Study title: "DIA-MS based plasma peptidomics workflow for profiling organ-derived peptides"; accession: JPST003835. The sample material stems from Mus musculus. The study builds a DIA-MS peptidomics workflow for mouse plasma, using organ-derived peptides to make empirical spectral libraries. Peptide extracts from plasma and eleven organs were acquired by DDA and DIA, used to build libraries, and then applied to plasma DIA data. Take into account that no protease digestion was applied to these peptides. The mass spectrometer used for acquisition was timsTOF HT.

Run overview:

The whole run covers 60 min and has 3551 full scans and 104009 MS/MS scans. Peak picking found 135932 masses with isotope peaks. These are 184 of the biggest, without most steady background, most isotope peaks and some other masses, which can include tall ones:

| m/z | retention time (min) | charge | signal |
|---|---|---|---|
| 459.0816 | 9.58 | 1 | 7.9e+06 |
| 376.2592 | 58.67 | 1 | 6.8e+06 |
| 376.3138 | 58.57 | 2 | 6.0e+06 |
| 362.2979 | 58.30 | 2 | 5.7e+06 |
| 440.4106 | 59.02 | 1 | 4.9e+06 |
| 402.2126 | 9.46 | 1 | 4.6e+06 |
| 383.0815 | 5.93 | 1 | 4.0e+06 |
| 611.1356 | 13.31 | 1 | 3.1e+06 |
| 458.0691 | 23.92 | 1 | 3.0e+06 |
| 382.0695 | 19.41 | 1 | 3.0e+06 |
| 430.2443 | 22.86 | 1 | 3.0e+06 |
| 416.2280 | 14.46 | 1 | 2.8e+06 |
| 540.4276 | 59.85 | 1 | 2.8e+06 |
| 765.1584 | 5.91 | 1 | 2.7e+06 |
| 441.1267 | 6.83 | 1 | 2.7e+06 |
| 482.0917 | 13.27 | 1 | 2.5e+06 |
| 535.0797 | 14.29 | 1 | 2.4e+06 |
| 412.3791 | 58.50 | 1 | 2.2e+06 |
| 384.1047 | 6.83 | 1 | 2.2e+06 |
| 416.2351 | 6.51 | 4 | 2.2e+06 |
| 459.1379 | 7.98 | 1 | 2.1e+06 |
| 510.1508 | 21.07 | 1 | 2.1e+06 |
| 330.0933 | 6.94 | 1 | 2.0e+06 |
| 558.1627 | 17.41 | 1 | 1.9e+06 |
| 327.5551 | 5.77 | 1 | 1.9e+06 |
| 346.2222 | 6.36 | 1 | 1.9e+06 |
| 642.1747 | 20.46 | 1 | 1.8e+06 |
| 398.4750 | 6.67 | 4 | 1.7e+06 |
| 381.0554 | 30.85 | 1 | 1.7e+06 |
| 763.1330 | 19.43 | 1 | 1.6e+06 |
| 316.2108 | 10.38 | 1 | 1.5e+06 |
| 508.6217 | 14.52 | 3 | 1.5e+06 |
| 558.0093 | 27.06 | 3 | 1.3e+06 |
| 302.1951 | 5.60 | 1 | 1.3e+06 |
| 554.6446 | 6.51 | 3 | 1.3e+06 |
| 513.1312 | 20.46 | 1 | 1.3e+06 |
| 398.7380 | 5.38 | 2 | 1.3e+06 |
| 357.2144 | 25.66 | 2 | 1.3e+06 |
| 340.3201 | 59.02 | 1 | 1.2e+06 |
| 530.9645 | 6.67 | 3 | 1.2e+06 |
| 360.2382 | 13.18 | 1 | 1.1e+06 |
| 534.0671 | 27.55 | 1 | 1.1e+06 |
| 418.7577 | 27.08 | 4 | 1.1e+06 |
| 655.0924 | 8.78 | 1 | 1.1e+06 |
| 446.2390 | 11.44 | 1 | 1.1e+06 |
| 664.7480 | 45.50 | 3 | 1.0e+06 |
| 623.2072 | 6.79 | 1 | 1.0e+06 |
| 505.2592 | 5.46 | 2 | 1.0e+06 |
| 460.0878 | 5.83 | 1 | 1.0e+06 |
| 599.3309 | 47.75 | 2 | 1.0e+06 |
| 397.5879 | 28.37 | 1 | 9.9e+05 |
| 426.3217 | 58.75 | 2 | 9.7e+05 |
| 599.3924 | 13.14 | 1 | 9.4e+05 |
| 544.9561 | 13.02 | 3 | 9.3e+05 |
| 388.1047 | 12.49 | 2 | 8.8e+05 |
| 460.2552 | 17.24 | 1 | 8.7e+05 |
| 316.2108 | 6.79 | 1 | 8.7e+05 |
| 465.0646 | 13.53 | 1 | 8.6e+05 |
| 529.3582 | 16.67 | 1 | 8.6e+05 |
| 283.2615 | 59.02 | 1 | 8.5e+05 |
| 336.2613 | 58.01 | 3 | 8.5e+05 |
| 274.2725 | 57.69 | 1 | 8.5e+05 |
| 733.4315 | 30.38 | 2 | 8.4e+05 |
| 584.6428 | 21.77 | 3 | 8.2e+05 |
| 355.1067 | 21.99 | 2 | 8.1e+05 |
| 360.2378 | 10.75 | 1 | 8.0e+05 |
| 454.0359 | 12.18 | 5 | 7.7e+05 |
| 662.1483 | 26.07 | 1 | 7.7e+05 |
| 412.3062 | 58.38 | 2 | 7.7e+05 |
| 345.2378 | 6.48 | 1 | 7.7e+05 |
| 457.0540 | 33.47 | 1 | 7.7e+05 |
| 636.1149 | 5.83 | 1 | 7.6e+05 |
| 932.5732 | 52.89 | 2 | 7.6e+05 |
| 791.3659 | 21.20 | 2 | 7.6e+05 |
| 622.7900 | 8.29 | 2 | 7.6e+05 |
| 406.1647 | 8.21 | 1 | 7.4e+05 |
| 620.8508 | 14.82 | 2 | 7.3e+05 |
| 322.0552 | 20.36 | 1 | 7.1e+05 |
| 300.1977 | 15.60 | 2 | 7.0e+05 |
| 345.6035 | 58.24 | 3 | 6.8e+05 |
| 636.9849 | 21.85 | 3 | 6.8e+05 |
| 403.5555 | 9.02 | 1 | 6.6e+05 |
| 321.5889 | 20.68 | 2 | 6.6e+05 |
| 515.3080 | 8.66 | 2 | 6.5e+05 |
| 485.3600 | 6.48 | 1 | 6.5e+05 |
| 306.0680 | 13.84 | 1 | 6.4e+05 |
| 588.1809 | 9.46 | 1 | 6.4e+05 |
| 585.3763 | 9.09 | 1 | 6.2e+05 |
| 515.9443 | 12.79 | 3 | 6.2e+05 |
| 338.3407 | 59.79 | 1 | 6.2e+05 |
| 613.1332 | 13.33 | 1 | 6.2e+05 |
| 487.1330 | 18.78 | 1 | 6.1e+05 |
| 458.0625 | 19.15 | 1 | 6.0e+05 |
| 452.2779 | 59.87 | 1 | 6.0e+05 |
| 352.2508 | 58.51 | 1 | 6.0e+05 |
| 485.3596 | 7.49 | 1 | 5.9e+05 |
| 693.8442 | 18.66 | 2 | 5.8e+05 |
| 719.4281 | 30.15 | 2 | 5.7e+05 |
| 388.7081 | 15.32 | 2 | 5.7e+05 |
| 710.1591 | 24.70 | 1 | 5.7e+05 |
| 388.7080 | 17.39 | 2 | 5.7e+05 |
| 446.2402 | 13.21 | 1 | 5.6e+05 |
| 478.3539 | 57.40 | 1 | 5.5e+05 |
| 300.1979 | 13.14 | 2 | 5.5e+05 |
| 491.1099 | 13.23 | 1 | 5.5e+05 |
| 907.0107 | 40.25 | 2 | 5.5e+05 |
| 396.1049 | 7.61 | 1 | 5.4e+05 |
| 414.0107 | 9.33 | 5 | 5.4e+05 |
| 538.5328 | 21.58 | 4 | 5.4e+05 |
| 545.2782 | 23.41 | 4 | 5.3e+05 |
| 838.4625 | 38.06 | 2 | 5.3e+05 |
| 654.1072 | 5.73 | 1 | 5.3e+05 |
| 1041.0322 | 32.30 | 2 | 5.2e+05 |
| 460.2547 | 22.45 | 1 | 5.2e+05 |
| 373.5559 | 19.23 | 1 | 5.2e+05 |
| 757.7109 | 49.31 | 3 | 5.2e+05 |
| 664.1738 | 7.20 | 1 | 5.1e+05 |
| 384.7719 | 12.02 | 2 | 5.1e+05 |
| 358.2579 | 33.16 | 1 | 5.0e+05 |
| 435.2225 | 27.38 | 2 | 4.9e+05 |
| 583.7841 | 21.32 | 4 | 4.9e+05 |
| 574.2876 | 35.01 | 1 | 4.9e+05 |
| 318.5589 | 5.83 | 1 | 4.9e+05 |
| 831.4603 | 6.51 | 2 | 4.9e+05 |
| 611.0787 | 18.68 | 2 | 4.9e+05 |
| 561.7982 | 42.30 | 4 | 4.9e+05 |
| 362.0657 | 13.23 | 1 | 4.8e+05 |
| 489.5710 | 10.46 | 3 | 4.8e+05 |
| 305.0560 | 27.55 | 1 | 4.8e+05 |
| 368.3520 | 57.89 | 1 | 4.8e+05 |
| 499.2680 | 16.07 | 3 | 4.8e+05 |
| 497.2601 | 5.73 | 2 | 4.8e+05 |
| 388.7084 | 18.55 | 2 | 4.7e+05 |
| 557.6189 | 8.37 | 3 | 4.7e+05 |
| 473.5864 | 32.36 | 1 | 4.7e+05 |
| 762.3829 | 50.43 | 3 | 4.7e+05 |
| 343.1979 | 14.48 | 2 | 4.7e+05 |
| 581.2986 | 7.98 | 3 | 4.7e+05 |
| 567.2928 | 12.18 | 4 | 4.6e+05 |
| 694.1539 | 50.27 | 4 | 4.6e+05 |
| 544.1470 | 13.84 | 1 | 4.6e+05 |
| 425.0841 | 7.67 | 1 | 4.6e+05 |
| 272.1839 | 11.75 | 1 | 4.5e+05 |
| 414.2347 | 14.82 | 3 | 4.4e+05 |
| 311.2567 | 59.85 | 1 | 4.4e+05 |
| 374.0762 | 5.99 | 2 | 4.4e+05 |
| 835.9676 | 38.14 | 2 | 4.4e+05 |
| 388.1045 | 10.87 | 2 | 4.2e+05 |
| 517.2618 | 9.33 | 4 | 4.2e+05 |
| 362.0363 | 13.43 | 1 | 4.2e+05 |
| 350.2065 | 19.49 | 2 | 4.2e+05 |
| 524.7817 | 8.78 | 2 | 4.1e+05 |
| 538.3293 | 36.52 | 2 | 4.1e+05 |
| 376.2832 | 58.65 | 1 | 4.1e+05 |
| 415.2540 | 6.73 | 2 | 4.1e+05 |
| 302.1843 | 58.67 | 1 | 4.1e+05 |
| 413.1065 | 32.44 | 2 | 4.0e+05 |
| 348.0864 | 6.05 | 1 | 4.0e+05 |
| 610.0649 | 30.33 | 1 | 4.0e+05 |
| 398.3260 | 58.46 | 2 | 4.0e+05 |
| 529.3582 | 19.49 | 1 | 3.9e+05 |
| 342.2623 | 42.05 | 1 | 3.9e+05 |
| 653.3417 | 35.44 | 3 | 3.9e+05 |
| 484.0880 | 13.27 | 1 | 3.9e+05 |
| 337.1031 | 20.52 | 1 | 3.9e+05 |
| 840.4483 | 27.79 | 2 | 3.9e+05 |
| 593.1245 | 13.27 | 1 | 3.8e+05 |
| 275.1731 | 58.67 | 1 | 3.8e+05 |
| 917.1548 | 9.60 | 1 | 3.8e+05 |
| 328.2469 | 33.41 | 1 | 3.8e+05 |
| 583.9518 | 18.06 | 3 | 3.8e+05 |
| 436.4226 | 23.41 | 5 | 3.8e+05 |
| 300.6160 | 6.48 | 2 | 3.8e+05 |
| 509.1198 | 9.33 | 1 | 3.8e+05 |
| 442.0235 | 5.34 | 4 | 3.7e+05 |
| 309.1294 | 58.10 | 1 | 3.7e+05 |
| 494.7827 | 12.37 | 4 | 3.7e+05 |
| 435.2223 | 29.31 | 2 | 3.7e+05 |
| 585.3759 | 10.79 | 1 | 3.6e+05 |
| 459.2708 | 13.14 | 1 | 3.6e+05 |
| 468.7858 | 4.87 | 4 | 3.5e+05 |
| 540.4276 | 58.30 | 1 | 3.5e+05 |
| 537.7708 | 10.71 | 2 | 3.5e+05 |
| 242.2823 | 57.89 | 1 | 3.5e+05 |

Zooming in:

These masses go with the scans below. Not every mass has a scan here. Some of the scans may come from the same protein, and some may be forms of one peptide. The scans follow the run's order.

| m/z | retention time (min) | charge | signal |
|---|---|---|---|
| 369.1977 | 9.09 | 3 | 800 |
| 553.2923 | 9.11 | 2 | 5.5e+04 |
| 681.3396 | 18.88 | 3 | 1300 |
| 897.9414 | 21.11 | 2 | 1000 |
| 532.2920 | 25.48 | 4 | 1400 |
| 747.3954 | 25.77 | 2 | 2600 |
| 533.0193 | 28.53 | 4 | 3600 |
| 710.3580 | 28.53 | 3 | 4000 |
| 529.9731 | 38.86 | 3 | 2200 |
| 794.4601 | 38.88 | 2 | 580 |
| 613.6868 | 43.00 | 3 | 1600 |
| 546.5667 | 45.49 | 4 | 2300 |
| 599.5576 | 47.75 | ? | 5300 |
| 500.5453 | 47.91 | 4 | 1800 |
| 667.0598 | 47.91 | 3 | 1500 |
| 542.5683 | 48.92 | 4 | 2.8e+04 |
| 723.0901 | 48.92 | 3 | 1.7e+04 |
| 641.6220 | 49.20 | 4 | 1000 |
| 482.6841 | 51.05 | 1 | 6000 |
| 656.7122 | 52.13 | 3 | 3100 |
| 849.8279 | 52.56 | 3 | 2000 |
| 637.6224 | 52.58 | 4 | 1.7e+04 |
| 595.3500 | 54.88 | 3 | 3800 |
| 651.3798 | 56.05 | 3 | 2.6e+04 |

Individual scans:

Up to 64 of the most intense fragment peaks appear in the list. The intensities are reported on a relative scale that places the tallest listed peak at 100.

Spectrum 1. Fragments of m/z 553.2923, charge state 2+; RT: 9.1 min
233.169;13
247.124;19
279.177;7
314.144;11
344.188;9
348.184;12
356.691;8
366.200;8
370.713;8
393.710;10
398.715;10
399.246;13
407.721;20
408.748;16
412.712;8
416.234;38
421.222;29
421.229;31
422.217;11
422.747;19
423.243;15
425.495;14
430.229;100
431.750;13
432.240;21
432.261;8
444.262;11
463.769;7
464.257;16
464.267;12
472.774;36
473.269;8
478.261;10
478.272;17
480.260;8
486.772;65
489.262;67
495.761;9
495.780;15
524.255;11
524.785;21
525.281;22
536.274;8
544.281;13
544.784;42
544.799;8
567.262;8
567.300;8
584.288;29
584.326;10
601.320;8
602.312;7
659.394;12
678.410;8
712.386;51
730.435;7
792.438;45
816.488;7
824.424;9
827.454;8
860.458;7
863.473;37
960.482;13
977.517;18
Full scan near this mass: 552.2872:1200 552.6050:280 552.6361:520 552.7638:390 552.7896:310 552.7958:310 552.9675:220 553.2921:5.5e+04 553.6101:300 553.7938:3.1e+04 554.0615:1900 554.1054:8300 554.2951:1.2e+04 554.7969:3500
Ranking:
- GANANRKFLD | 99%
Source protein: V-type proton ATPase subunit E 1 (Atp6v1e1, P50518)
What each peak is: 430.23 is b8++, 489.26 is y8++, 486.77 is b9++, 712.39 is b7+, 792.44 is y6+, 544.78 is precursor-NH3++, 863.47 is y7+, 584.29 is b6+, 421.22 is b8-H2O++, 524.79 is y9++, 432.24 is y7++, 247.12 is y2+, 977.52 is y8+, 544.28 is precursor-H2O++, 399.25 is NRK internal, 960.48 is y8-NH3+, 348.18 is b7-NH3++, 314.14 is b4+, 478.26 is b9-NH3++, 480.26 is y8-H2O++, 567.26 is b6-NH3+, 356.69 is b7++

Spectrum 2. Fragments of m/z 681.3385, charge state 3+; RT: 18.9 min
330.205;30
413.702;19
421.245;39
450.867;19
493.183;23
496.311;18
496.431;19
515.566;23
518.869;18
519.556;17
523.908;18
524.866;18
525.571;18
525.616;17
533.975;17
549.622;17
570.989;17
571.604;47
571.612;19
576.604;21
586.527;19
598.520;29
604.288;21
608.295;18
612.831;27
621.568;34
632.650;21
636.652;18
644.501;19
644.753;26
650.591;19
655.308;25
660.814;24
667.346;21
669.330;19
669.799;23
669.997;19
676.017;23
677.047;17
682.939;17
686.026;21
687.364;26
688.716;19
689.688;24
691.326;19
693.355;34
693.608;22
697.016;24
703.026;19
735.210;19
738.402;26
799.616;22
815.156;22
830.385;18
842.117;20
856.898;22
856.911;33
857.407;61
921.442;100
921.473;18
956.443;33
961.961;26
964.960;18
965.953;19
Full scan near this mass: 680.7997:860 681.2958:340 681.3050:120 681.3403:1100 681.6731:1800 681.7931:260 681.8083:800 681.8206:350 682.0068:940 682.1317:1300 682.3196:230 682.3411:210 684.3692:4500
Ranking:
- LSEEARRQTDDKNSFVF | 30%
- LSSSTNHPASSDPRFQPLT | 20%
The evidence is split between these peptides.
What each peak is (top candidate): 921.44 is y15++, 857.41 is y14++ isotope, 956.44 is y16-NH3++, 856.91 is y14++, 669.33 is b6-NH3+, 964.96 is y16++

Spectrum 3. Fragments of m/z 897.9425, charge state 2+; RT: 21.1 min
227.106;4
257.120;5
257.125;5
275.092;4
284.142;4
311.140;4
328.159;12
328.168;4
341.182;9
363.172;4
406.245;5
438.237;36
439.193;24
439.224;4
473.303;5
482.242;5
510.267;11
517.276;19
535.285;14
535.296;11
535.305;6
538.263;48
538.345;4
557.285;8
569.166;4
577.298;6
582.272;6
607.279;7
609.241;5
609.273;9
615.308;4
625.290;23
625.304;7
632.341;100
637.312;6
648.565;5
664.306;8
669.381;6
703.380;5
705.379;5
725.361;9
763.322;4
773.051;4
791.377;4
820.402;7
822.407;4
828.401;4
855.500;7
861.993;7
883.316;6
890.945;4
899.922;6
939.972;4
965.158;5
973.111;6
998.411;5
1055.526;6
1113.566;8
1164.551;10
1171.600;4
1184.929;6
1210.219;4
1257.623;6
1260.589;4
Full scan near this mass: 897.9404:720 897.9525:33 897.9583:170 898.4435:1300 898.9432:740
Ranking:
- [Gln->pyro-Glu]-QAAGQVSGPGQQAPPPPQP | 99%
Source protein: Frizzled-1 (Fzd1, O70421)
What each peak is: 632.34 is y6+, 538.26 is b6+, 438.24 is y4+, 439.19 is b5+, 625.29 is b7+, 517.28 is PPPPQ internal, 535.29 is y5+, 328.16 is QQA internal, 510.27 is a6+, 341.18 is y3+, 1113.57 is y11+, 664.31 is b8-H2O+, 607.28 is b7-H2O+, 1257.62 is y13+, 257.13 is QQ internal, 703.38 is y7+, 227.11 is y2-NH3+, 615.31 is y6-NH3+, 1260.59 is b14+, 311.14 is b4+

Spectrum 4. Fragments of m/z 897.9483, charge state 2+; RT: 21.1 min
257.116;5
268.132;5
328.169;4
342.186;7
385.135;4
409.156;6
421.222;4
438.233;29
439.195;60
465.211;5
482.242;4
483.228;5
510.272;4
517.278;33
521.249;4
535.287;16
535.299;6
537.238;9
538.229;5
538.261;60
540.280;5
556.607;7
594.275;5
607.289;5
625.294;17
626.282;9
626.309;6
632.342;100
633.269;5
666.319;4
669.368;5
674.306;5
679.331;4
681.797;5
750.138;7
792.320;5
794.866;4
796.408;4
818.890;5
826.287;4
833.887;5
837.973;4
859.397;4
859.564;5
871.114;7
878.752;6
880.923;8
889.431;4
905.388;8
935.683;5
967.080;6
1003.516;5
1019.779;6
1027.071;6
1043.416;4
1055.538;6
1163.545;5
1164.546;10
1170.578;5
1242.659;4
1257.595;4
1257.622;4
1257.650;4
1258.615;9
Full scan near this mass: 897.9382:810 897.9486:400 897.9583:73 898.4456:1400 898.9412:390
The same precursor as scan 3 and at about the same time. Shared peaks include scan 3's b5+, b6+, b7+, y4+, y5+, y6+ and y13+.
Ranking:
- [Gln->pyro-Glu]-QAAGQVSGPGQQAPPPPQP | 90%
Source protein: Frizzled-1 (Fzd1, O70421)
What each peak is: 632.34 is y6+, 439.20 is b5+, 538.26 is b6+, 517.28 is PPPPQ internal, 438.23 is y4+, 625.29 is b7+, 535.29 is y5+, 1163.55 is b13+, 607.29 is b7-H2O+, 1257.62 is y13+, 889.43 is precursor-NH3++

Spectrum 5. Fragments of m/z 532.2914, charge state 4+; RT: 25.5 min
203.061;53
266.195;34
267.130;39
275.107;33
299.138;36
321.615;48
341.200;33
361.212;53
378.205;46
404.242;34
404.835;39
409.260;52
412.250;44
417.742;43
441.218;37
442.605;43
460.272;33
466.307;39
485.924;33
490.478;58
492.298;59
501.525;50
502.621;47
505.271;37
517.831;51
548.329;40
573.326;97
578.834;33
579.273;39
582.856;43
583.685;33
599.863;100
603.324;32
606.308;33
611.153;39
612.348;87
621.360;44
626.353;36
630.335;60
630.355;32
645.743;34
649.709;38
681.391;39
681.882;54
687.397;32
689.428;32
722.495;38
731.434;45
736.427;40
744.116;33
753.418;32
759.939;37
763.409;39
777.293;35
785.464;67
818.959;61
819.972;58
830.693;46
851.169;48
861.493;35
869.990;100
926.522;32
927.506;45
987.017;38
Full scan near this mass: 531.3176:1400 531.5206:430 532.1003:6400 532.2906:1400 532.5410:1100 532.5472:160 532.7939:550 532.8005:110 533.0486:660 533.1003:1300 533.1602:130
Ranking:
- YQPTIYYPKRPNKPLFT | 60%
Source protein: NAD(P)H-hydrate epimerase (Naxe, Q8K4Z3), if the peptide is right
What each peak is: 612.35 is y15+++, 818.96 is y13++, 267.13 is y2+, 275.11 is b2-NH3+, 603.32 is b5+, 753.42 is y12-H2O++

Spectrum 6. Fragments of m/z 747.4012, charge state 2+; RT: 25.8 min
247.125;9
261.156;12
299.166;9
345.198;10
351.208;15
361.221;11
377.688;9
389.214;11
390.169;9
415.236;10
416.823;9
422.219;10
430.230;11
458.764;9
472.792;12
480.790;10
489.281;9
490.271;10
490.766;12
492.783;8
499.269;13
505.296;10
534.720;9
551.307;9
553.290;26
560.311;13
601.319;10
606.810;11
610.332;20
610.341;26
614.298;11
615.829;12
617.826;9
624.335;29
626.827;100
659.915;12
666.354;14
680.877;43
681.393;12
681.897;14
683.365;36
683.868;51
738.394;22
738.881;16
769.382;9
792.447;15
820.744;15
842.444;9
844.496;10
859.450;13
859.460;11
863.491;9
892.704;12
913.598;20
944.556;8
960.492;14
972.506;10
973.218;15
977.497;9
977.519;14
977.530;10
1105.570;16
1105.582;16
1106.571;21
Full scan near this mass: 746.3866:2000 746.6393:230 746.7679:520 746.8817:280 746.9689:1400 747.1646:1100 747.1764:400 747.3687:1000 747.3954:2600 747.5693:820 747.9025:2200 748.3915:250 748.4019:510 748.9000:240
Relative to scan 1, this peptide measures about 388.22 Da heavier. Shared peaks include that scan's y2+, y6+ and y8+. Shifted by that mass, divided by the ion's charge: scan 1's b6+ to 972.51 (b10+ here), b8++ to 624.34 (b12++ here), b9++ to 680.88 (b13++ here), y8++ to 683.37 (y12++ here).
Ranking:
- GALFGANANRKFLD | 99%
Source protein: V-type proton ATPase subunit E 1 (Atp6v1e1, P50518)
What each peak is: 626.83 is y11++, 683.87 is y12++ isotope, 680.88 is b13++, 683.37 is y12++, 624.34 is b12++, 553.29 is y10++, 738.39 is precursor-H2O++, 1106.57 is y10+ isotope, 1105.57 is y10+, 738.88 is precursor-NH3++, 792.45 is y6+, 960.49 is y8-NH3+, 977.52 is y8+, 499.27 is b6-H2O+, 615.83 is b12-NH3++, 389.21 is b4+, 361.22 is a4+, 614.30 is b7-NH3+, 972.51 is b10+, 247.13 is y2+, 617.83 is y11-H2O++

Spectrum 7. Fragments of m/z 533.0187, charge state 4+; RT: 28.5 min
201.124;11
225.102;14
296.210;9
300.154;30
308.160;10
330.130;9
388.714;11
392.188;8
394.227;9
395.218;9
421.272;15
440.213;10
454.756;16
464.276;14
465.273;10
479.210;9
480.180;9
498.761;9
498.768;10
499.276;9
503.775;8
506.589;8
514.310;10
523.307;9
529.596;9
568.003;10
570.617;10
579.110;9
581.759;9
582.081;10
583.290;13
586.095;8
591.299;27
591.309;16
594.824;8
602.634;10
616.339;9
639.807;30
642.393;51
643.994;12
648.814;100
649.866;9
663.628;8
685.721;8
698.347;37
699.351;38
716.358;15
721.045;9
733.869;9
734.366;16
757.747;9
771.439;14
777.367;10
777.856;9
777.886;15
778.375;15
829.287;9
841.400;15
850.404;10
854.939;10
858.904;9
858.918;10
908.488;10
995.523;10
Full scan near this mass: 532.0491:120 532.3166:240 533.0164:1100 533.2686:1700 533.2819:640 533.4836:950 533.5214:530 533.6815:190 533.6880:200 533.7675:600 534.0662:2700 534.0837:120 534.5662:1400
Ranking:
- ALDIYSAVDDASHEKELPR | 99%
Source protein: Cocaine- and amphetamine-regulated transcript protein (Cartpt, P56388)
What each peak is: 648.81 is y11++, 642.39 is y5+, 698.35 is y12++, 300.15 is b3+, 639.81 is y11-H2O++, 591.30 is y10++, 454.76 is y7++, 734.37 is b7+, 716.36 is b7-H2O+, 771.44 is y6+, 777.37 is y14++, 858.92 is y15++, 995.52 is y8+, 850.40 is y15-NH3++, 908.49 is y7+, 330.13 is VDD internal, 479.21 is DIYS internal, 733.87 is y13++

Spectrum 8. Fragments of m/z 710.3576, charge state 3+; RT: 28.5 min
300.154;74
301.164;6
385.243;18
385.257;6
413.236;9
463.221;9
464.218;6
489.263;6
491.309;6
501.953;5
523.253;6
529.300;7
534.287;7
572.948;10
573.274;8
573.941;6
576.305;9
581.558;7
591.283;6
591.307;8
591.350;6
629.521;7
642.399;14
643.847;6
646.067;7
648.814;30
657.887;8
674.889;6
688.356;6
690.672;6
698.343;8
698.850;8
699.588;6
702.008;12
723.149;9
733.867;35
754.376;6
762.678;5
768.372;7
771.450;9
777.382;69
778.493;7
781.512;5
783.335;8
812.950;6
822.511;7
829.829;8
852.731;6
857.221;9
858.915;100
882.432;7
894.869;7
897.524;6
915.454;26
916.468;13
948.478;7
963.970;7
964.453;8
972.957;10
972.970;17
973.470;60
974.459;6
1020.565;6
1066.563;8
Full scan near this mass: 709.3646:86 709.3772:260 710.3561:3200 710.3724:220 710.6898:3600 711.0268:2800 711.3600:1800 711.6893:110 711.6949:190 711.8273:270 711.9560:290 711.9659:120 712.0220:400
The same neutral mass as scan 7, in a different charge state and at about the same time. Shared peaks include scan 7's y5+, y6+, y10++, y11++, y12++, y13++, y14++ and y15++.
Ranking:
- ALDIYSAVDDASHEKELPR | 99%
Source protein: Cocaine- and amphetamine-regulated transcript protein (Cartpt, P56388)
What each peak is: 858.92 is y15++, 300.15 is b3+, 777.38 is y14++, 733.87 is y13++, 648.81 is y11++, 915.45 is y16++, 385.24 is a4+, 972.97 is y17++, 642.40 is y5+, 576.31 is b5+, 771.45 is y6+, 413.24 is b4+, 964.45 is y17-NH3++, 698.85 is y12++ isotope, 591.31 is y10++, 1066.56 is y9+, 698.34 is y12++, 768.37 is y14-H2O++, 948.48 is b9+, 963.97 is y17-H2O++, 489.26 is y8-H2O++, 385.26 is y3+

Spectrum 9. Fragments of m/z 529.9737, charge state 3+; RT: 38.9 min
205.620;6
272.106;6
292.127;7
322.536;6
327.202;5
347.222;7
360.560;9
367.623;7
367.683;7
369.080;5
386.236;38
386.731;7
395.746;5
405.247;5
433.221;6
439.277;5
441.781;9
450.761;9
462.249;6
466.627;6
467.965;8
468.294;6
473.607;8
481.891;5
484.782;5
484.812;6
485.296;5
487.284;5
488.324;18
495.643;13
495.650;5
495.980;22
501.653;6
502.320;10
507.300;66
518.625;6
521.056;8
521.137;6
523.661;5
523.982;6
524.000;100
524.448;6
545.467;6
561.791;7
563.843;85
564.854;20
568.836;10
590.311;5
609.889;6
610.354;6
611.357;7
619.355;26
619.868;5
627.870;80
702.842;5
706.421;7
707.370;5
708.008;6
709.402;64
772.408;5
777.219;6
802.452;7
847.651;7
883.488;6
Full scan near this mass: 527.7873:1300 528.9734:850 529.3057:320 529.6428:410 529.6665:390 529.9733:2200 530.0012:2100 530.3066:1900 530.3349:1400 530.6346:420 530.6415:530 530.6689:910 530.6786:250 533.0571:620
Ranking:
- GLYQLLEPRMIVR | 99%
Source protein: V-type proton ATPase subunit E 1 (Atp6v1e1, P50518)
What each peak is: 563.84 is y9++, 627.87 is y10++, 507.30 is y8++, 709.40 is y11++, 386.24 is y6++, 619.36 is y10-NH3++, 450.76 is y7++, 292.13 is YQ internal, 883.49 is y7-NH3+

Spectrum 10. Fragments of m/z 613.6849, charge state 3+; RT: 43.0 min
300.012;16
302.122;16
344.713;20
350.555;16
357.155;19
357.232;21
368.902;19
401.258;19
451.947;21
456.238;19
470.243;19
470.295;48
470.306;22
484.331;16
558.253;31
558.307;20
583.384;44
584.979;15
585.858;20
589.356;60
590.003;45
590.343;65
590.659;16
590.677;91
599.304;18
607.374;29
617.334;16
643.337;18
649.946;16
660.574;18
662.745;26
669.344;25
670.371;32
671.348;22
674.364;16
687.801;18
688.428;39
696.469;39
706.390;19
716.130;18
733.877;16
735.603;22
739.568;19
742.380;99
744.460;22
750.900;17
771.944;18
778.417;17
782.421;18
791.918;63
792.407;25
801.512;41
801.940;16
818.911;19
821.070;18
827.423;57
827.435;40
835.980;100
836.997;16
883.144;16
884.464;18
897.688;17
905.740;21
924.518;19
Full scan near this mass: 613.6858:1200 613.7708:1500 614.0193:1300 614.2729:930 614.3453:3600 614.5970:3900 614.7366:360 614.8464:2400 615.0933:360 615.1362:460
Ranking:
- APGAMLQIEALQEVLKK | 90%
Source protein: Cocaine- and amphetamine-regulated transcript protein (Cartpt, P56388)
What each peak is: 835.98 is y15++, 590.68 is y16+++ 2nd isotope, 590.34 is y16+++ isotope, 590.00 is y16+++, 669.34 is b7+, 744.46 is y6+, 585.86 is y10++, 782.42 is b8+, 771.94 is y13++
Probable co-eluting peptide: GKDQELLEAARTGNVALVEKLLS [z=4] - 558.25 is b5+, 589.36 is y5+, 688.43 is y6+, 801.51 is y7+

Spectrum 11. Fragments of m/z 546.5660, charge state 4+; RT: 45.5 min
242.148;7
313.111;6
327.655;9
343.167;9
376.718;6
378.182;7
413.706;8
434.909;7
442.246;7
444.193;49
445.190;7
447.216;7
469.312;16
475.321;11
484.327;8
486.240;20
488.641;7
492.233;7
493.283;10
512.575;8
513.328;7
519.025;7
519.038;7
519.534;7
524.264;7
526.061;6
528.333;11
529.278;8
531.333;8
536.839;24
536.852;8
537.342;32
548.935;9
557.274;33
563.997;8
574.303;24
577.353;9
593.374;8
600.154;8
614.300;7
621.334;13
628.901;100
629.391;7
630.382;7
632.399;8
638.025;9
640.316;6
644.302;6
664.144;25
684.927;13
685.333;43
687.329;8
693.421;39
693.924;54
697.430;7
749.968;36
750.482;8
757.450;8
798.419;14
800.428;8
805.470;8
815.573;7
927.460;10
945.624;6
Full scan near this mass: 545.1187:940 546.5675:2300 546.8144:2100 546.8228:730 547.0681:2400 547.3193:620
Ranking:
- APGAM[Oxidation]LQIEALQEVLKKLKS | 85%
Source protein: Cocaine- and amphetamine-regulated transcript protein (Cartpt, P56388)
What each peak is: 628.90 is y11++, 693.92 is y12++ isotope, 444.19 is b5+, 685.33 is b7+, 693.42 is y12++, 749.97 is y13++, 557.27 is b6+, 537.34 is y9++ isotope, 536.84 is y9++, 486.24 is PGAM[Oxidation]L internal, 798.42 is b8+, 621.33 is b7-CH4SO+, 528.33 is y9-NH3++, 475.32 is y4+, 927.46 is b9+, 593.37 is y10++, 529.28 is a6+, 805.47 is y14-NH3++, 614.30 is PGAM[Oxidation]LQ internal, 242.15 is LQ internal, 815.57 is y7+

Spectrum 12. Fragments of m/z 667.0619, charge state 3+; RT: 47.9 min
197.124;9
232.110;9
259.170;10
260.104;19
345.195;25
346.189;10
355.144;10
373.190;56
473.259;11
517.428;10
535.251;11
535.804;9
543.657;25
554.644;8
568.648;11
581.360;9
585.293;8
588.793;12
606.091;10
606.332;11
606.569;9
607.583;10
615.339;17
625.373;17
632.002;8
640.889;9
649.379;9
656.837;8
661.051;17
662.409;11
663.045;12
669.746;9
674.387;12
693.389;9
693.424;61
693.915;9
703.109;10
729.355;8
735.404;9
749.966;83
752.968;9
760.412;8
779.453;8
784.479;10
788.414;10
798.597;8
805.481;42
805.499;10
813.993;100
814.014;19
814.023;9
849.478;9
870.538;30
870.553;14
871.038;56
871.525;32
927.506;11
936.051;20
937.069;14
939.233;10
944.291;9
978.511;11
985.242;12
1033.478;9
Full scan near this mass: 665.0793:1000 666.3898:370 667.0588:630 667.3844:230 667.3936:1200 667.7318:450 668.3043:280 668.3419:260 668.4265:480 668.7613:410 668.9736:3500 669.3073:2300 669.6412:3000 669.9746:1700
Ranking:
- GAMLQIEALQEVLKKLKS | 90%
Source protein: Cocaine- and amphetamine-regulated transcript protein (Cartpt, P56388)
What each peak is: 813.99 is y14++, 749.97 is y13++, 693.42 is y12++, 871.04 is y15++ isotope, 373.19 is b4+, 805.48 is y14-NH3++, 870.54 is y15++, 345.20 is a4+, 936.05 is y16++, 260.10 is b3+, 661.05 is precursor-H2O+++, 927.51 is b9+, 232.11 is a3+

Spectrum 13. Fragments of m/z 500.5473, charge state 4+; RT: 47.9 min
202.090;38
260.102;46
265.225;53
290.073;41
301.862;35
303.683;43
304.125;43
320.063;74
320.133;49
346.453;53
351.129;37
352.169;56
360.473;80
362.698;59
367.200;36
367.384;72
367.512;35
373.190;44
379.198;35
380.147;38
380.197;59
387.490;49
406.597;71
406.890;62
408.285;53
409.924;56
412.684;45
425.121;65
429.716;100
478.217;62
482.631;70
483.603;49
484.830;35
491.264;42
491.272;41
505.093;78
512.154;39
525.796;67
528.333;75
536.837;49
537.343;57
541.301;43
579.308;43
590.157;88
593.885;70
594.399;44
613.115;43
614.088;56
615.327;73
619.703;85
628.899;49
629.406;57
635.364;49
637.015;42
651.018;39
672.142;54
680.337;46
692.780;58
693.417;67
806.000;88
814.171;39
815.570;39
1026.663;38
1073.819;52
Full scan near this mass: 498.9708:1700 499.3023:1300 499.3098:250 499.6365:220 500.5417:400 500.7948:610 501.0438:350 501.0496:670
Same neutral mass as scan 12, in a different charge state and at about the same time. Shared peaks include that scan's b3+, b4+ and y12++.
Ranking:
- GAMLQIEALQEVLKKLKS | 90%
Source protein: Cocaine- and amphetamine-regulated transcript protein (Cartpt, P56388)
What each peak is: 528.33 is y9-NH3++, 693.42 is y12++, 537.34 is y9++ isotope, 629.41 is y11++ isotope, 408.29 is y7++, 536.84 is y9++, 628.90 is y11++, 260.10 is b3+, 373.19 is b4+, 815.57 is y7+

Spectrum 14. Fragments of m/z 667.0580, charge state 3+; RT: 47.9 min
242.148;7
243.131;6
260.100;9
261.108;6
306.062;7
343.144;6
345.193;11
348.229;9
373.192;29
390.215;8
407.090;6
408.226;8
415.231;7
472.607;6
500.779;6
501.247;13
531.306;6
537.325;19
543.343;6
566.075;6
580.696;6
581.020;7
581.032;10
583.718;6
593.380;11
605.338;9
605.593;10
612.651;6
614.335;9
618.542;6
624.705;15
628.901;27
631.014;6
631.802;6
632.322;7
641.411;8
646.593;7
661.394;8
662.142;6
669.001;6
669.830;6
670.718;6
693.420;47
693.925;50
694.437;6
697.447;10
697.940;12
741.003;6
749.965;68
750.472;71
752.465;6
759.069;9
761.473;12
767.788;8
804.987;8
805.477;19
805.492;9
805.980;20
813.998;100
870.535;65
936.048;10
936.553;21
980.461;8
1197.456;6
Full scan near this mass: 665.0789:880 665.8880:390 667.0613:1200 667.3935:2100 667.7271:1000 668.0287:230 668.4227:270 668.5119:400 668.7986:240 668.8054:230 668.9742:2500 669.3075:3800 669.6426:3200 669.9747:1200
Same neutral mass as scan 13, in a different charge state and at about the same time. Recurring here: that scan's b4+, y11++ and y12++.
Ranking:
- GAMLQIEALQEVLKKLKS | 90%
Source protein: Cocaine- and amphetamine-regulated transcript protein (Cartpt, P56388)
What each peak is: 814.00 is y14++, 750.47 is y13++ isotope, 749.97 is y13++, 870.54 is y15++, 693.93 is y12++ isotope, 693.42 is y12++, 373.19 is b4+, 628.90 is y11++, 936.55 is y16++ isotope, 805.98 is y14-NH3++ isotope, 805.48 is y14-NH3++, 501.25 is b5+, 345.19 is a4+, 593.38 is y10++, 581.03 is y15+++ isotope, 936.05 is y16++, 805.49 is y14-H2O++ isotope, 614.34 is b6+, 804.99 is y14-H2O++, 661.39 is precursor-NH3+++, 242.15 is LQ internal, 580.70 is y15+++

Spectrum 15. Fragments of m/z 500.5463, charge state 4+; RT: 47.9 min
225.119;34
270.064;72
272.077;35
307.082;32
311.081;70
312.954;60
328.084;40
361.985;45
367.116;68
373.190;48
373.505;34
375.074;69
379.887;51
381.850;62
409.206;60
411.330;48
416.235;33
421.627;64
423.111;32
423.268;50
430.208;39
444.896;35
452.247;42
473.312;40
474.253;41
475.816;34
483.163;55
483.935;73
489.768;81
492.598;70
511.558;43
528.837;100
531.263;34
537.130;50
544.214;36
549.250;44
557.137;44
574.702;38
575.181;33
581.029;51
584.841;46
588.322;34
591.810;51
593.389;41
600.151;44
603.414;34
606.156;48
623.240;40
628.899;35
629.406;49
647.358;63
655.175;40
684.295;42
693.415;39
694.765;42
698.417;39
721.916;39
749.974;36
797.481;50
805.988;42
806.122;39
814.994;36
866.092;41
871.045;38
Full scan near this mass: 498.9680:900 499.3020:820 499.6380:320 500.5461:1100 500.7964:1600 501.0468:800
Same neutral mass as scan 14, at another charge and at about the same time. Shared peaks include scan 14's b4+, y10++, y11++, y12++ and y13++.
Ranking:
- GAMLQIEALQEVLKKLKS | 90%
Source protein: Cocaine- and amphetamine-regulated transcript protein (Cartpt, P56388)
What each peak is: 629.41 is y11++ isotope, 373.19 is b4+, 593.39 is y10++, 693.42 is y12++, 749.97 is y13++, 628.90 is y11++, 603.41 is y5+

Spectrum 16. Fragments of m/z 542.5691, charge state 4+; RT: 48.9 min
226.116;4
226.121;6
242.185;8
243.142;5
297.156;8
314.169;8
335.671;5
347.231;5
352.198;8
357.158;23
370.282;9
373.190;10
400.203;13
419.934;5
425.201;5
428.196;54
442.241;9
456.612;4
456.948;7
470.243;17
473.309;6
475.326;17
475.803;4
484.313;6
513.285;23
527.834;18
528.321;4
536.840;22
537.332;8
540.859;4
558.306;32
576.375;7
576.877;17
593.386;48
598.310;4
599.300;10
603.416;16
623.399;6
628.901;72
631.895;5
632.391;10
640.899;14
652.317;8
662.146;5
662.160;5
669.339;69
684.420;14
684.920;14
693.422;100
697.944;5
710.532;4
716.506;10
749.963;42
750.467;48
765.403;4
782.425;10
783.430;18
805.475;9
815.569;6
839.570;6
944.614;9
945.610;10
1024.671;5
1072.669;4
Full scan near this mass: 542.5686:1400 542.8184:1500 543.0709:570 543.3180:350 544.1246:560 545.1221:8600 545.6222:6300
Against scan 11, the neutral mass is about 15.99 Da lighter. Recurring here: scan 11's y4+, y7+, y9++, y10++, y11++, y12++ and y13++. Moved by the same mass: scan 11's b5+ to 428.20, b7+ to 669.34, b8+ to 782.43.
Ranking:
- APGAMLQIEALQEVLKKLKS | 99%
Source protein: Cocaine- and amphetamine-regulated transcript protein (Cartpt, P56388)
What each peak is: 693.42 is y12++, 628.90 is y11++, 669.34 is b7+, 428.20 is b5+, 593.39 is y10++, 750.47 is y13++ isotope, 749.96 is y13++, 357.16 is PGAM internal, 536.84 is y9++, 527.83 is y9-H2O++, 475.33 is y4+, 470.24 is PGAML internal, 603.42 is y5+, 684.92 is y12-NH3++, 684.42 is y12-H2O++, 400.20 is a5+, 782.43 is b8+, 373.19 is MLQ internal, 945.61 is y8+ isotope, 716.51 is y6+, 370.28 is LKK internal, 944.61 is y8+, 805.48 is y14-NH3++, 242.19 is LK internal, 297.16 is b4+, 314.17 is IEA internal, 652.32 is b7-NH3+, 815.57 is y7+, 226.12 is b3+, 347.23 is y3+, 765.40 is b8-NH3+, 528.32 is y9-NH3++, 1072.67 is y9+

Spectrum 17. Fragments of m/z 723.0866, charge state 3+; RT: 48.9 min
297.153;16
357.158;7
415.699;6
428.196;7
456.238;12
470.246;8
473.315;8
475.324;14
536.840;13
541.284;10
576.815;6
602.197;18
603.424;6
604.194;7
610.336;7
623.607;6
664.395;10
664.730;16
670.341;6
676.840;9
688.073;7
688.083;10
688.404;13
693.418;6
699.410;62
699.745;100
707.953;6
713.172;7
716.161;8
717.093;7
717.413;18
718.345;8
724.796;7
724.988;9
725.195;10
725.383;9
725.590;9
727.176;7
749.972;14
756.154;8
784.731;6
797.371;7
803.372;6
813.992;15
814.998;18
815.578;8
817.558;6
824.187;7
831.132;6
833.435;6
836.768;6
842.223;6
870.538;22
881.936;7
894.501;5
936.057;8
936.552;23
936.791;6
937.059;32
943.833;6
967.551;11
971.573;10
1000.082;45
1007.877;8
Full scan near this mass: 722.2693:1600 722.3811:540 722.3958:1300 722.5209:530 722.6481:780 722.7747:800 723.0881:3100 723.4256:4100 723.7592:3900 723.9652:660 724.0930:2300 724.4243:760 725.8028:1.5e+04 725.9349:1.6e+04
The same neutral mass as scan 16, at another charge and at about the same time. Shared peaks include scan 16's b4+, b5+, y4+, y5+, y7+, y9++, y12++ and y13++.
Ranking:
- APGAMLQIEALQEVLKKLKS | 99%
Source protein: Cocaine- and amphetamine-regulated transcript protein (Cartpt, P56388)
What each peak is: 699.75 is y19+++ isotope, 699.41 is y19+++, 1000.08 is y18++, 870.54 is y15++, 717.41 is precursor-NH3+++, 297.15 is b4+, 813.99 is y14++, 749.97 is y13++, 475.32 is y4+, 536.84 is y9++, 967.55 is b18++, 541.28 is b6+, 971.57 is y17++, 815.58 is y7+, 936.06 is y16++, 470.25 is PGAML internal, 717.09 is precursor-H2O+++, 428.20 is b5+, 357.16 is PGAM internal, 693.42 is y12++, 603.42 is y5+

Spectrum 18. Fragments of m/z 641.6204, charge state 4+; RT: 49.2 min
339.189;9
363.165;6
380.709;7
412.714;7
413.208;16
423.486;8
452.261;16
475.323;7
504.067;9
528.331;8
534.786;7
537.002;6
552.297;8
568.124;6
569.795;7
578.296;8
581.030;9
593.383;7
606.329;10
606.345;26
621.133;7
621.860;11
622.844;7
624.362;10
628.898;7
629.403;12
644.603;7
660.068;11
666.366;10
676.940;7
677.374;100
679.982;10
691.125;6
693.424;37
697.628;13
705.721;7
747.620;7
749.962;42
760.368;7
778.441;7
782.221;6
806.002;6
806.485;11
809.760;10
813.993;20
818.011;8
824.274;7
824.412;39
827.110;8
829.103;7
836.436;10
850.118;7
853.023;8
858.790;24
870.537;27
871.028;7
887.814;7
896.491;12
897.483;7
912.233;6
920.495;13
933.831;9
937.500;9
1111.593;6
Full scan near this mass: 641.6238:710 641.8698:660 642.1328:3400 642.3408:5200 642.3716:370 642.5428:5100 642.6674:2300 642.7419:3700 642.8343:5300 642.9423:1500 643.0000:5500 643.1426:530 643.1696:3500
Against scan 11, the neutral mass is about 380.22 Da heavier. Shared peaks include that scan's y4+, y10++, y11++, y12++ and y13++. Moved by the same mass: that scan's b5+ to 824.41 (b8+ here), b6+ to 937.50 (b9+ here).
Ranking:
- [Gln->pyro-Glu]-QLRAPGAM[Oxidation]LQIEALQEVLKKLKS | 90%
Source protein: Cocaine- and amphetamine-regulated transcript protein (Cartpt, P56388)
What each peak is: 677.37 is b7+, 749.96 is y13++, 824.41 is b8+, 693.42 is y12++, 870.54 is y15++, 813.99 is y14++, 452.26 is b4+, 606.33 is b6+, 937.50 is b9+, 339.19 is b7++, 528.33 is y9-NH3++, 593.38 is y10++, 412.71 is b8++, 475.32 is y4+, 628.90 is y11++

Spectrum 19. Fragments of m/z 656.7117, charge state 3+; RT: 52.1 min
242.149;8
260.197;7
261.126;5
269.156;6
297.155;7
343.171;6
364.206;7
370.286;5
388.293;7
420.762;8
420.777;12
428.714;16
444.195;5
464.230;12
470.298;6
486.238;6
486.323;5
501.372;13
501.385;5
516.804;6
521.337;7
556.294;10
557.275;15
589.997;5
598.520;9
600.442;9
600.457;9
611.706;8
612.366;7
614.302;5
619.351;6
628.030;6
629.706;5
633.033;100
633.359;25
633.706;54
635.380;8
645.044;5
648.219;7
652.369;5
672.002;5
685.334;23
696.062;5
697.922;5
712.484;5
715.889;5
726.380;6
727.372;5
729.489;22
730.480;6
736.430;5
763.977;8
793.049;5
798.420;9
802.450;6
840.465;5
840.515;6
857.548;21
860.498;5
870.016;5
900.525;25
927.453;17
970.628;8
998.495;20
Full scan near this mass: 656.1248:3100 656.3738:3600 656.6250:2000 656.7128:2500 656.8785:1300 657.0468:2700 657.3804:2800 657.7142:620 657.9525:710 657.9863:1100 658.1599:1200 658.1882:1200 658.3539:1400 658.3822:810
Against scan 11, the neutral mass is about 215.12 Da lighter. Shared peaks include scan 11's b5+, b6+, b7+, b8+ and b9+. Moved by the same mass, divided by the ion's charge: scan 11's y4+ to 260.20 (y2+ here), y7+ to 600.44 (y5+ here), y11++ to 521.34 (y9++ here).
Ranking:
- APGAM[Oxidation]LQIEALQEVLKKL | 98%
Source protein: Cocaine- and amphetamine-regulated transcript protein (Cartpt, P56388)
What each peak is: 633.03 is y17+++, 900.53 is y16++, 685.33 is b7+, 729.49 is y6+, 857.55 is y7+, 998.50 is b10+, 927.45 is b9+, 557.28 is b6+, 501.37 is y4+, 798.42 is b8+, 600.44 is y5+, 970.63 is y8+, 635.38 is precursor-CH4SO+++, 420.76 is y7-NH3++, 521.34 is y9++, 260.20 is y2+, 297.16 is b4+, 388.29 is y3+, 486.24 is PGAM[Oxidation]L internal, 840.52 is y7-NH3+, 470.30 is EVLK internal, 444.20 is b5+, 697.92 is y12-NH3++

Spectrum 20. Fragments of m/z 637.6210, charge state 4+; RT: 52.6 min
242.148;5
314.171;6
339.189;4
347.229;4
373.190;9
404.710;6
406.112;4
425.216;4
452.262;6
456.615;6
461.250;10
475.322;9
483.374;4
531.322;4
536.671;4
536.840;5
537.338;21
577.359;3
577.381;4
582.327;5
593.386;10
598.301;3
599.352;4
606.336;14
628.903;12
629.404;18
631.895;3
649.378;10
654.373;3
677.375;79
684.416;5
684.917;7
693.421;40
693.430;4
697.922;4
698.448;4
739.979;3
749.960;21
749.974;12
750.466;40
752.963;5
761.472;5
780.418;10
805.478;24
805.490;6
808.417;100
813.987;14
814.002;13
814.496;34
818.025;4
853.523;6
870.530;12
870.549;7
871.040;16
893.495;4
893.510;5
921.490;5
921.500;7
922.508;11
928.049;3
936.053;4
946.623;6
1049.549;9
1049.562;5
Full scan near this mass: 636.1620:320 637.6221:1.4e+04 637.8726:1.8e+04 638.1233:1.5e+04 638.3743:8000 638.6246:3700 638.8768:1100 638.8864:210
Relative to scan 18, the neutral mass is about 16.00 Da lighter. Shared peaks include scan 18's b7++, y4+, y10++, y11++, y12++, y13++, y14++ and y15++. Moved by the same mass, divided by the ion's charge: scan 18's b8+ to 808.42, b8++ to 404.71, b9+ to 921.50.
Ranking:
- [Gln->pyro-Glu]-QLRAPGAMLQIEALQEVLKKLKS | 99%
Source protein: Cocaine- and amphetamine-regulated transcript protein (Cartpt, P56388)
What each peak is: 808.42 is b8+, 677.38 is b7+, 693.42 is y12++, 805.48 is y14-NH3++, 749.96 is y13++, 629.40 is y11++ isotope, 813.99 is y14++, 606.34 is b6+, 628.90 is y11++, 870.53 is y15++, 780.42 is a8+, 461.25 is b9++, 649.38 is a7+, 593.39 is y10++, 373.19 is MLQ internal, 475.32 is y4+, 921.50 is b9+, 684.92 is y12-NH3++, 404.71 is b8++, 314.17 is IEA internal, 452.26 is b4+, 536.84 is y9++, 1049.56 is b10+, 684.42 is y12-H2O++, 242.15 is LQ internal, 339.19 is b7++, 347.23 is y3+, 936.05 is y16++, 598.30 is PGAMLQ internal

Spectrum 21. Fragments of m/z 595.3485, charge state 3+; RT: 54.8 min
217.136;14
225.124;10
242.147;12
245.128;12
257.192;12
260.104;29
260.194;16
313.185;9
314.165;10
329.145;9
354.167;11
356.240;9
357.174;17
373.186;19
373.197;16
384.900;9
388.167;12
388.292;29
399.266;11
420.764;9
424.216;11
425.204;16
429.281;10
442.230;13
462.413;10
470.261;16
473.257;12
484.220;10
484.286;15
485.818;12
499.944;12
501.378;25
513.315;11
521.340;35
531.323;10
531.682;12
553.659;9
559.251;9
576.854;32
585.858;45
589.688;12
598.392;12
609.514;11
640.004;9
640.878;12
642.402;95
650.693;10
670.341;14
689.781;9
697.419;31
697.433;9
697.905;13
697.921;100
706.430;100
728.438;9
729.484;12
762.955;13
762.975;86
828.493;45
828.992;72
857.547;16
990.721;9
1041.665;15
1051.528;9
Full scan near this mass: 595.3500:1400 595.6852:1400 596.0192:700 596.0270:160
Compared with scan 14, this peptide measures about 215.13 Da lighter. Shared peaks include that scan's b4+. Moved by the same mass, divided by the ion's charge: scan 14's y10++ to 485.82 (y8++ here), y11++ to 521.34 (y9++ here), y12++ to 585.86 (y10++ here), y13++ to 642.40 (y11++ here), y14++ to 706.43 (y12++ here).
Ranking:
- GAMLQIEALQEVLKKL | 99%
Source protein: Cocaine- and amphetamine-regulated transcript protein (Cartpt, P56388)
What each peak is: 706.43 is y12++, 697.92 is y12-NH3++, 642.40 is y11++, 762.98 is y13++, 828.99 is y14++ isotope, 828.49 is y14++, 585.86 is y10++, 521.34 is y9++, 576.85 is y10-H2O++, 697.42 is y12-H2O++, 388.29 is y3+, 260.10 is b3+, 501.38 is y4+, 373.19 is b4+, 470.26 is LQEV internal, 260.19 is y2+, 857.55 is y7+, 1041.67 is y9+, 442.23 is QIEA internal, 729.48 is y6+, 485.82 is y8++, 484.22 is b5-NH3+, 429.28 is y7++, 356.24 is y6-H2O++, 313.19 is ALQ internal, 420.76 is y7-NH3++

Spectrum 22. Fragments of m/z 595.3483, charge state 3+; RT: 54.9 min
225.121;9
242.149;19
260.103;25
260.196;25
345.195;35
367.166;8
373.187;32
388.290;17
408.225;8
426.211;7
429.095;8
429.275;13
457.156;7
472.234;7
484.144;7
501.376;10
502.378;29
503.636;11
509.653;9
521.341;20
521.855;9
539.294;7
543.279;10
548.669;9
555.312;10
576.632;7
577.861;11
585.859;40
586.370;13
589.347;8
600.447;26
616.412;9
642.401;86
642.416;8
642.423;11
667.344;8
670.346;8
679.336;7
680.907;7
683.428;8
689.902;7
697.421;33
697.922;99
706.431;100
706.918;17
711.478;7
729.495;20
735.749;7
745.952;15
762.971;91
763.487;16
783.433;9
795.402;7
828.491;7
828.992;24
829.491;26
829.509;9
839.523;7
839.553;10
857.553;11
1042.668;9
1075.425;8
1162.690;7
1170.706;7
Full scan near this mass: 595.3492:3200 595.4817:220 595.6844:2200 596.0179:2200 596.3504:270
The same precursor as scan 21 and at about the same time. Shared peaks include scan 21's y7+, y7++, y9++, y10++, y11++, y12++, y13++ and y14++.
Ranking:
- GAMLQIEALQEVLKKL | 99%
Source protein: Cocaine- and amphetamine-regulated transcript protein (Cartpt, P56388)
What each peak is: 706.43 is y12++, 697.92 is y12-NH3++, 762.97 is y13++, 642.40 is y11++, 585.86 is y10++, 345.20 is a4+, 697.42 is y12-H2O++, 373.19 is b4+, 600.45 is y5+, 260.20 is y2+, 260.10 is b3+, 521.34 is y9++, 729.50 is y6+, 242.15 is LQ internal, 388.29 is y3+, 429.28 is y7++, 857.55 is y7+, 501.38 is y4+, 589.35 is precursor-H2O+++, 839.52 is y7-H2O+, 1170.71 is y10+, 711.48 is y6-H2O+, 828.49 is y14++

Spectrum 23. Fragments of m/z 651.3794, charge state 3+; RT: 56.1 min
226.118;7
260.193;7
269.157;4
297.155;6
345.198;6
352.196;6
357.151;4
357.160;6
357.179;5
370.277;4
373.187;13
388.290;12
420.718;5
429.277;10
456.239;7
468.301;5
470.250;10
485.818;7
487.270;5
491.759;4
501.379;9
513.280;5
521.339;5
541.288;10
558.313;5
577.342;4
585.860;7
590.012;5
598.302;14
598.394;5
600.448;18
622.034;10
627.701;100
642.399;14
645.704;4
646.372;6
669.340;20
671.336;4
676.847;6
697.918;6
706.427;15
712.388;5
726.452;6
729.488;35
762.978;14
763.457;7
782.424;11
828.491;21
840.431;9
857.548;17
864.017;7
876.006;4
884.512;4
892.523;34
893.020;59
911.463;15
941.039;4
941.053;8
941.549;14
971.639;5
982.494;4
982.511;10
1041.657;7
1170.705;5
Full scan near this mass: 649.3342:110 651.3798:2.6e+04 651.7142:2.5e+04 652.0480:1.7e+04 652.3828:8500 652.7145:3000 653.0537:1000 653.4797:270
Against scan 19, the neutral mass is about 16.00 Da lighter. Recurring here: that scan's b4+, y2+, y3+, y4+, y5+, y6+, y7+ and y9++. Moved by the same mass: scan 19's b6+ to 541.29, b7+ to 669.34, b8+ to 782.42, b9+ to 911.46, b10+ to 982.51.
Ranking:
- APGAMLQIEALQEVLKKL | 99%
Source protein: Cocaine- and amphetamine-regulated transcript protein (Cartpt, P56388)
What each peak is: 627.70 is y17+++, 893.02 is y16++ isotope, 729.49 is y6+, 892.52 is y16++, 828.49 is y14++, 669.34 is b7+, 600.45 is y5+, 857.55 is y7+, 706.43 is y12++, 911.46 is b9+, 941.55 is y17++ isotope, 642.40 is y11++, 762.98 is y13++, 598.30 is PGAMLQ internal, 388.29 is y3+, 782.42 is b8+, 429.28 is y7++, 982.51 is b10+, 541.29 is b6+, 501.38 is y4+, 941.05 is y17++, 260.19 is y2+, 864.02 is y15++, 585.86 is y10++, 226.12 is b3+, 1041.66 is y9+, 485.82 is y8++, 297.16 is b4+, 697.92 is y12-NH3++, 357.16 is PGAM internal, 1170.71 is y10+, 357.18 is QEV internal, 521.34 is y9++, 645.70 is precursor-NH3+++, 577.34 is y10-NH3++

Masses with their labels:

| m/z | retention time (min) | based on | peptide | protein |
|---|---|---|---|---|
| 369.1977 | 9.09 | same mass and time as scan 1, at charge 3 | GANANRKFLD | Atp6v1e1 |
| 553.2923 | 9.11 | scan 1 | GANANRKFLD | Atp6v1e1 |
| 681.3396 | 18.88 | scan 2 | LSEEARRQTDDKNSFVF (only a guess) | - |
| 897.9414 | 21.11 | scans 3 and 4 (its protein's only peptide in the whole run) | [Gln->pyro-Glu]-QAAGQVSGPGQQAPPPPQP | Fzd1 (rests on one peptide) |
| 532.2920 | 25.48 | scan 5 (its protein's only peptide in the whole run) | YQPTIYYPKRPNKPLFT (uncertain) | Naxe, if the peptide is right (rests on one peptide) |
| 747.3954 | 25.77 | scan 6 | GALFGANANRKFLD | Atp6v1e1 |
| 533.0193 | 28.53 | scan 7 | ALDIYSAVDDASHEKELPR | Cartpt |
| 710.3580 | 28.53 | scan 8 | ALDIYSAVDDASHEKELPR | Cartpt |
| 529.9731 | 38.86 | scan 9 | GLYQLLEPRMIVR | Atp6v1e1 |
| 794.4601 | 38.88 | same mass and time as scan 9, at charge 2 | GLYQLLEPRMIVR | Atp6v1e1 |
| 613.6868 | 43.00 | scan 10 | APGAMLQIEALQEVLKK | Cartpt |
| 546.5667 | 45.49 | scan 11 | APGAM[Oxidation]LQIEALQEVLKKLKS | Cartpt |
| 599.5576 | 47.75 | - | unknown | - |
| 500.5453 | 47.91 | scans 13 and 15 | GAMLQIEALQEVLKKLKS | Cartpt |
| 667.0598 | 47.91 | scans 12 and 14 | GAMLQIEALQEVLKKLKS | Cartpt |
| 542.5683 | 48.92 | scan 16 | APGAMLQIEALQEVLKKLKS | Cartpt |
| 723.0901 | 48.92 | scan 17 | APGAMLQIEALQEVLKKLKS | Cartpt |
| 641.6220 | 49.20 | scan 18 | [Gln->pyro-Glu]-QLRAPGAM[Oxidation]LQIEALQEVLKKLKS | Cartpt |
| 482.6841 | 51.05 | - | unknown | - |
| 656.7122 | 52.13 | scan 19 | APGAM[Oxidation]LQIEALQEVLKKL | Cartpt |
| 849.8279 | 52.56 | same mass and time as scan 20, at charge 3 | [Gln->pyro-Glu]-QLRAPGAMLQIEALQEVLKKLKS | Cartpt |
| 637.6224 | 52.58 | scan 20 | [Gln->pyro-Glu]-QLRAPGAMLQIEALQEVLKKLKS | Cartpt |
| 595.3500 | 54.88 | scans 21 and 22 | GAMLQIEALQEVLKKL | Cartpt |
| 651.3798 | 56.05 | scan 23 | APGAMLQIEALQEVLKKL | Cartpt |

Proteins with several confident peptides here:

- Scans 1, 6 and 9: 3 peptides of V-type proton ATPase subunit E 1 (Atp6v1e1, P50518). These scans cover residues 123-135 and 213-226 of its 226 residues.
- Scans 7, 8, 10, 11, 12, 13, 14, 15, 16, 17, 18, 19, 20, 21, 22 and 23: 7 peptides of Cocaine- and amphetamine-regulated transcript protein (Cartpt, P56388). These scans cover residues 37-55 and 57-79 of its 129 residues.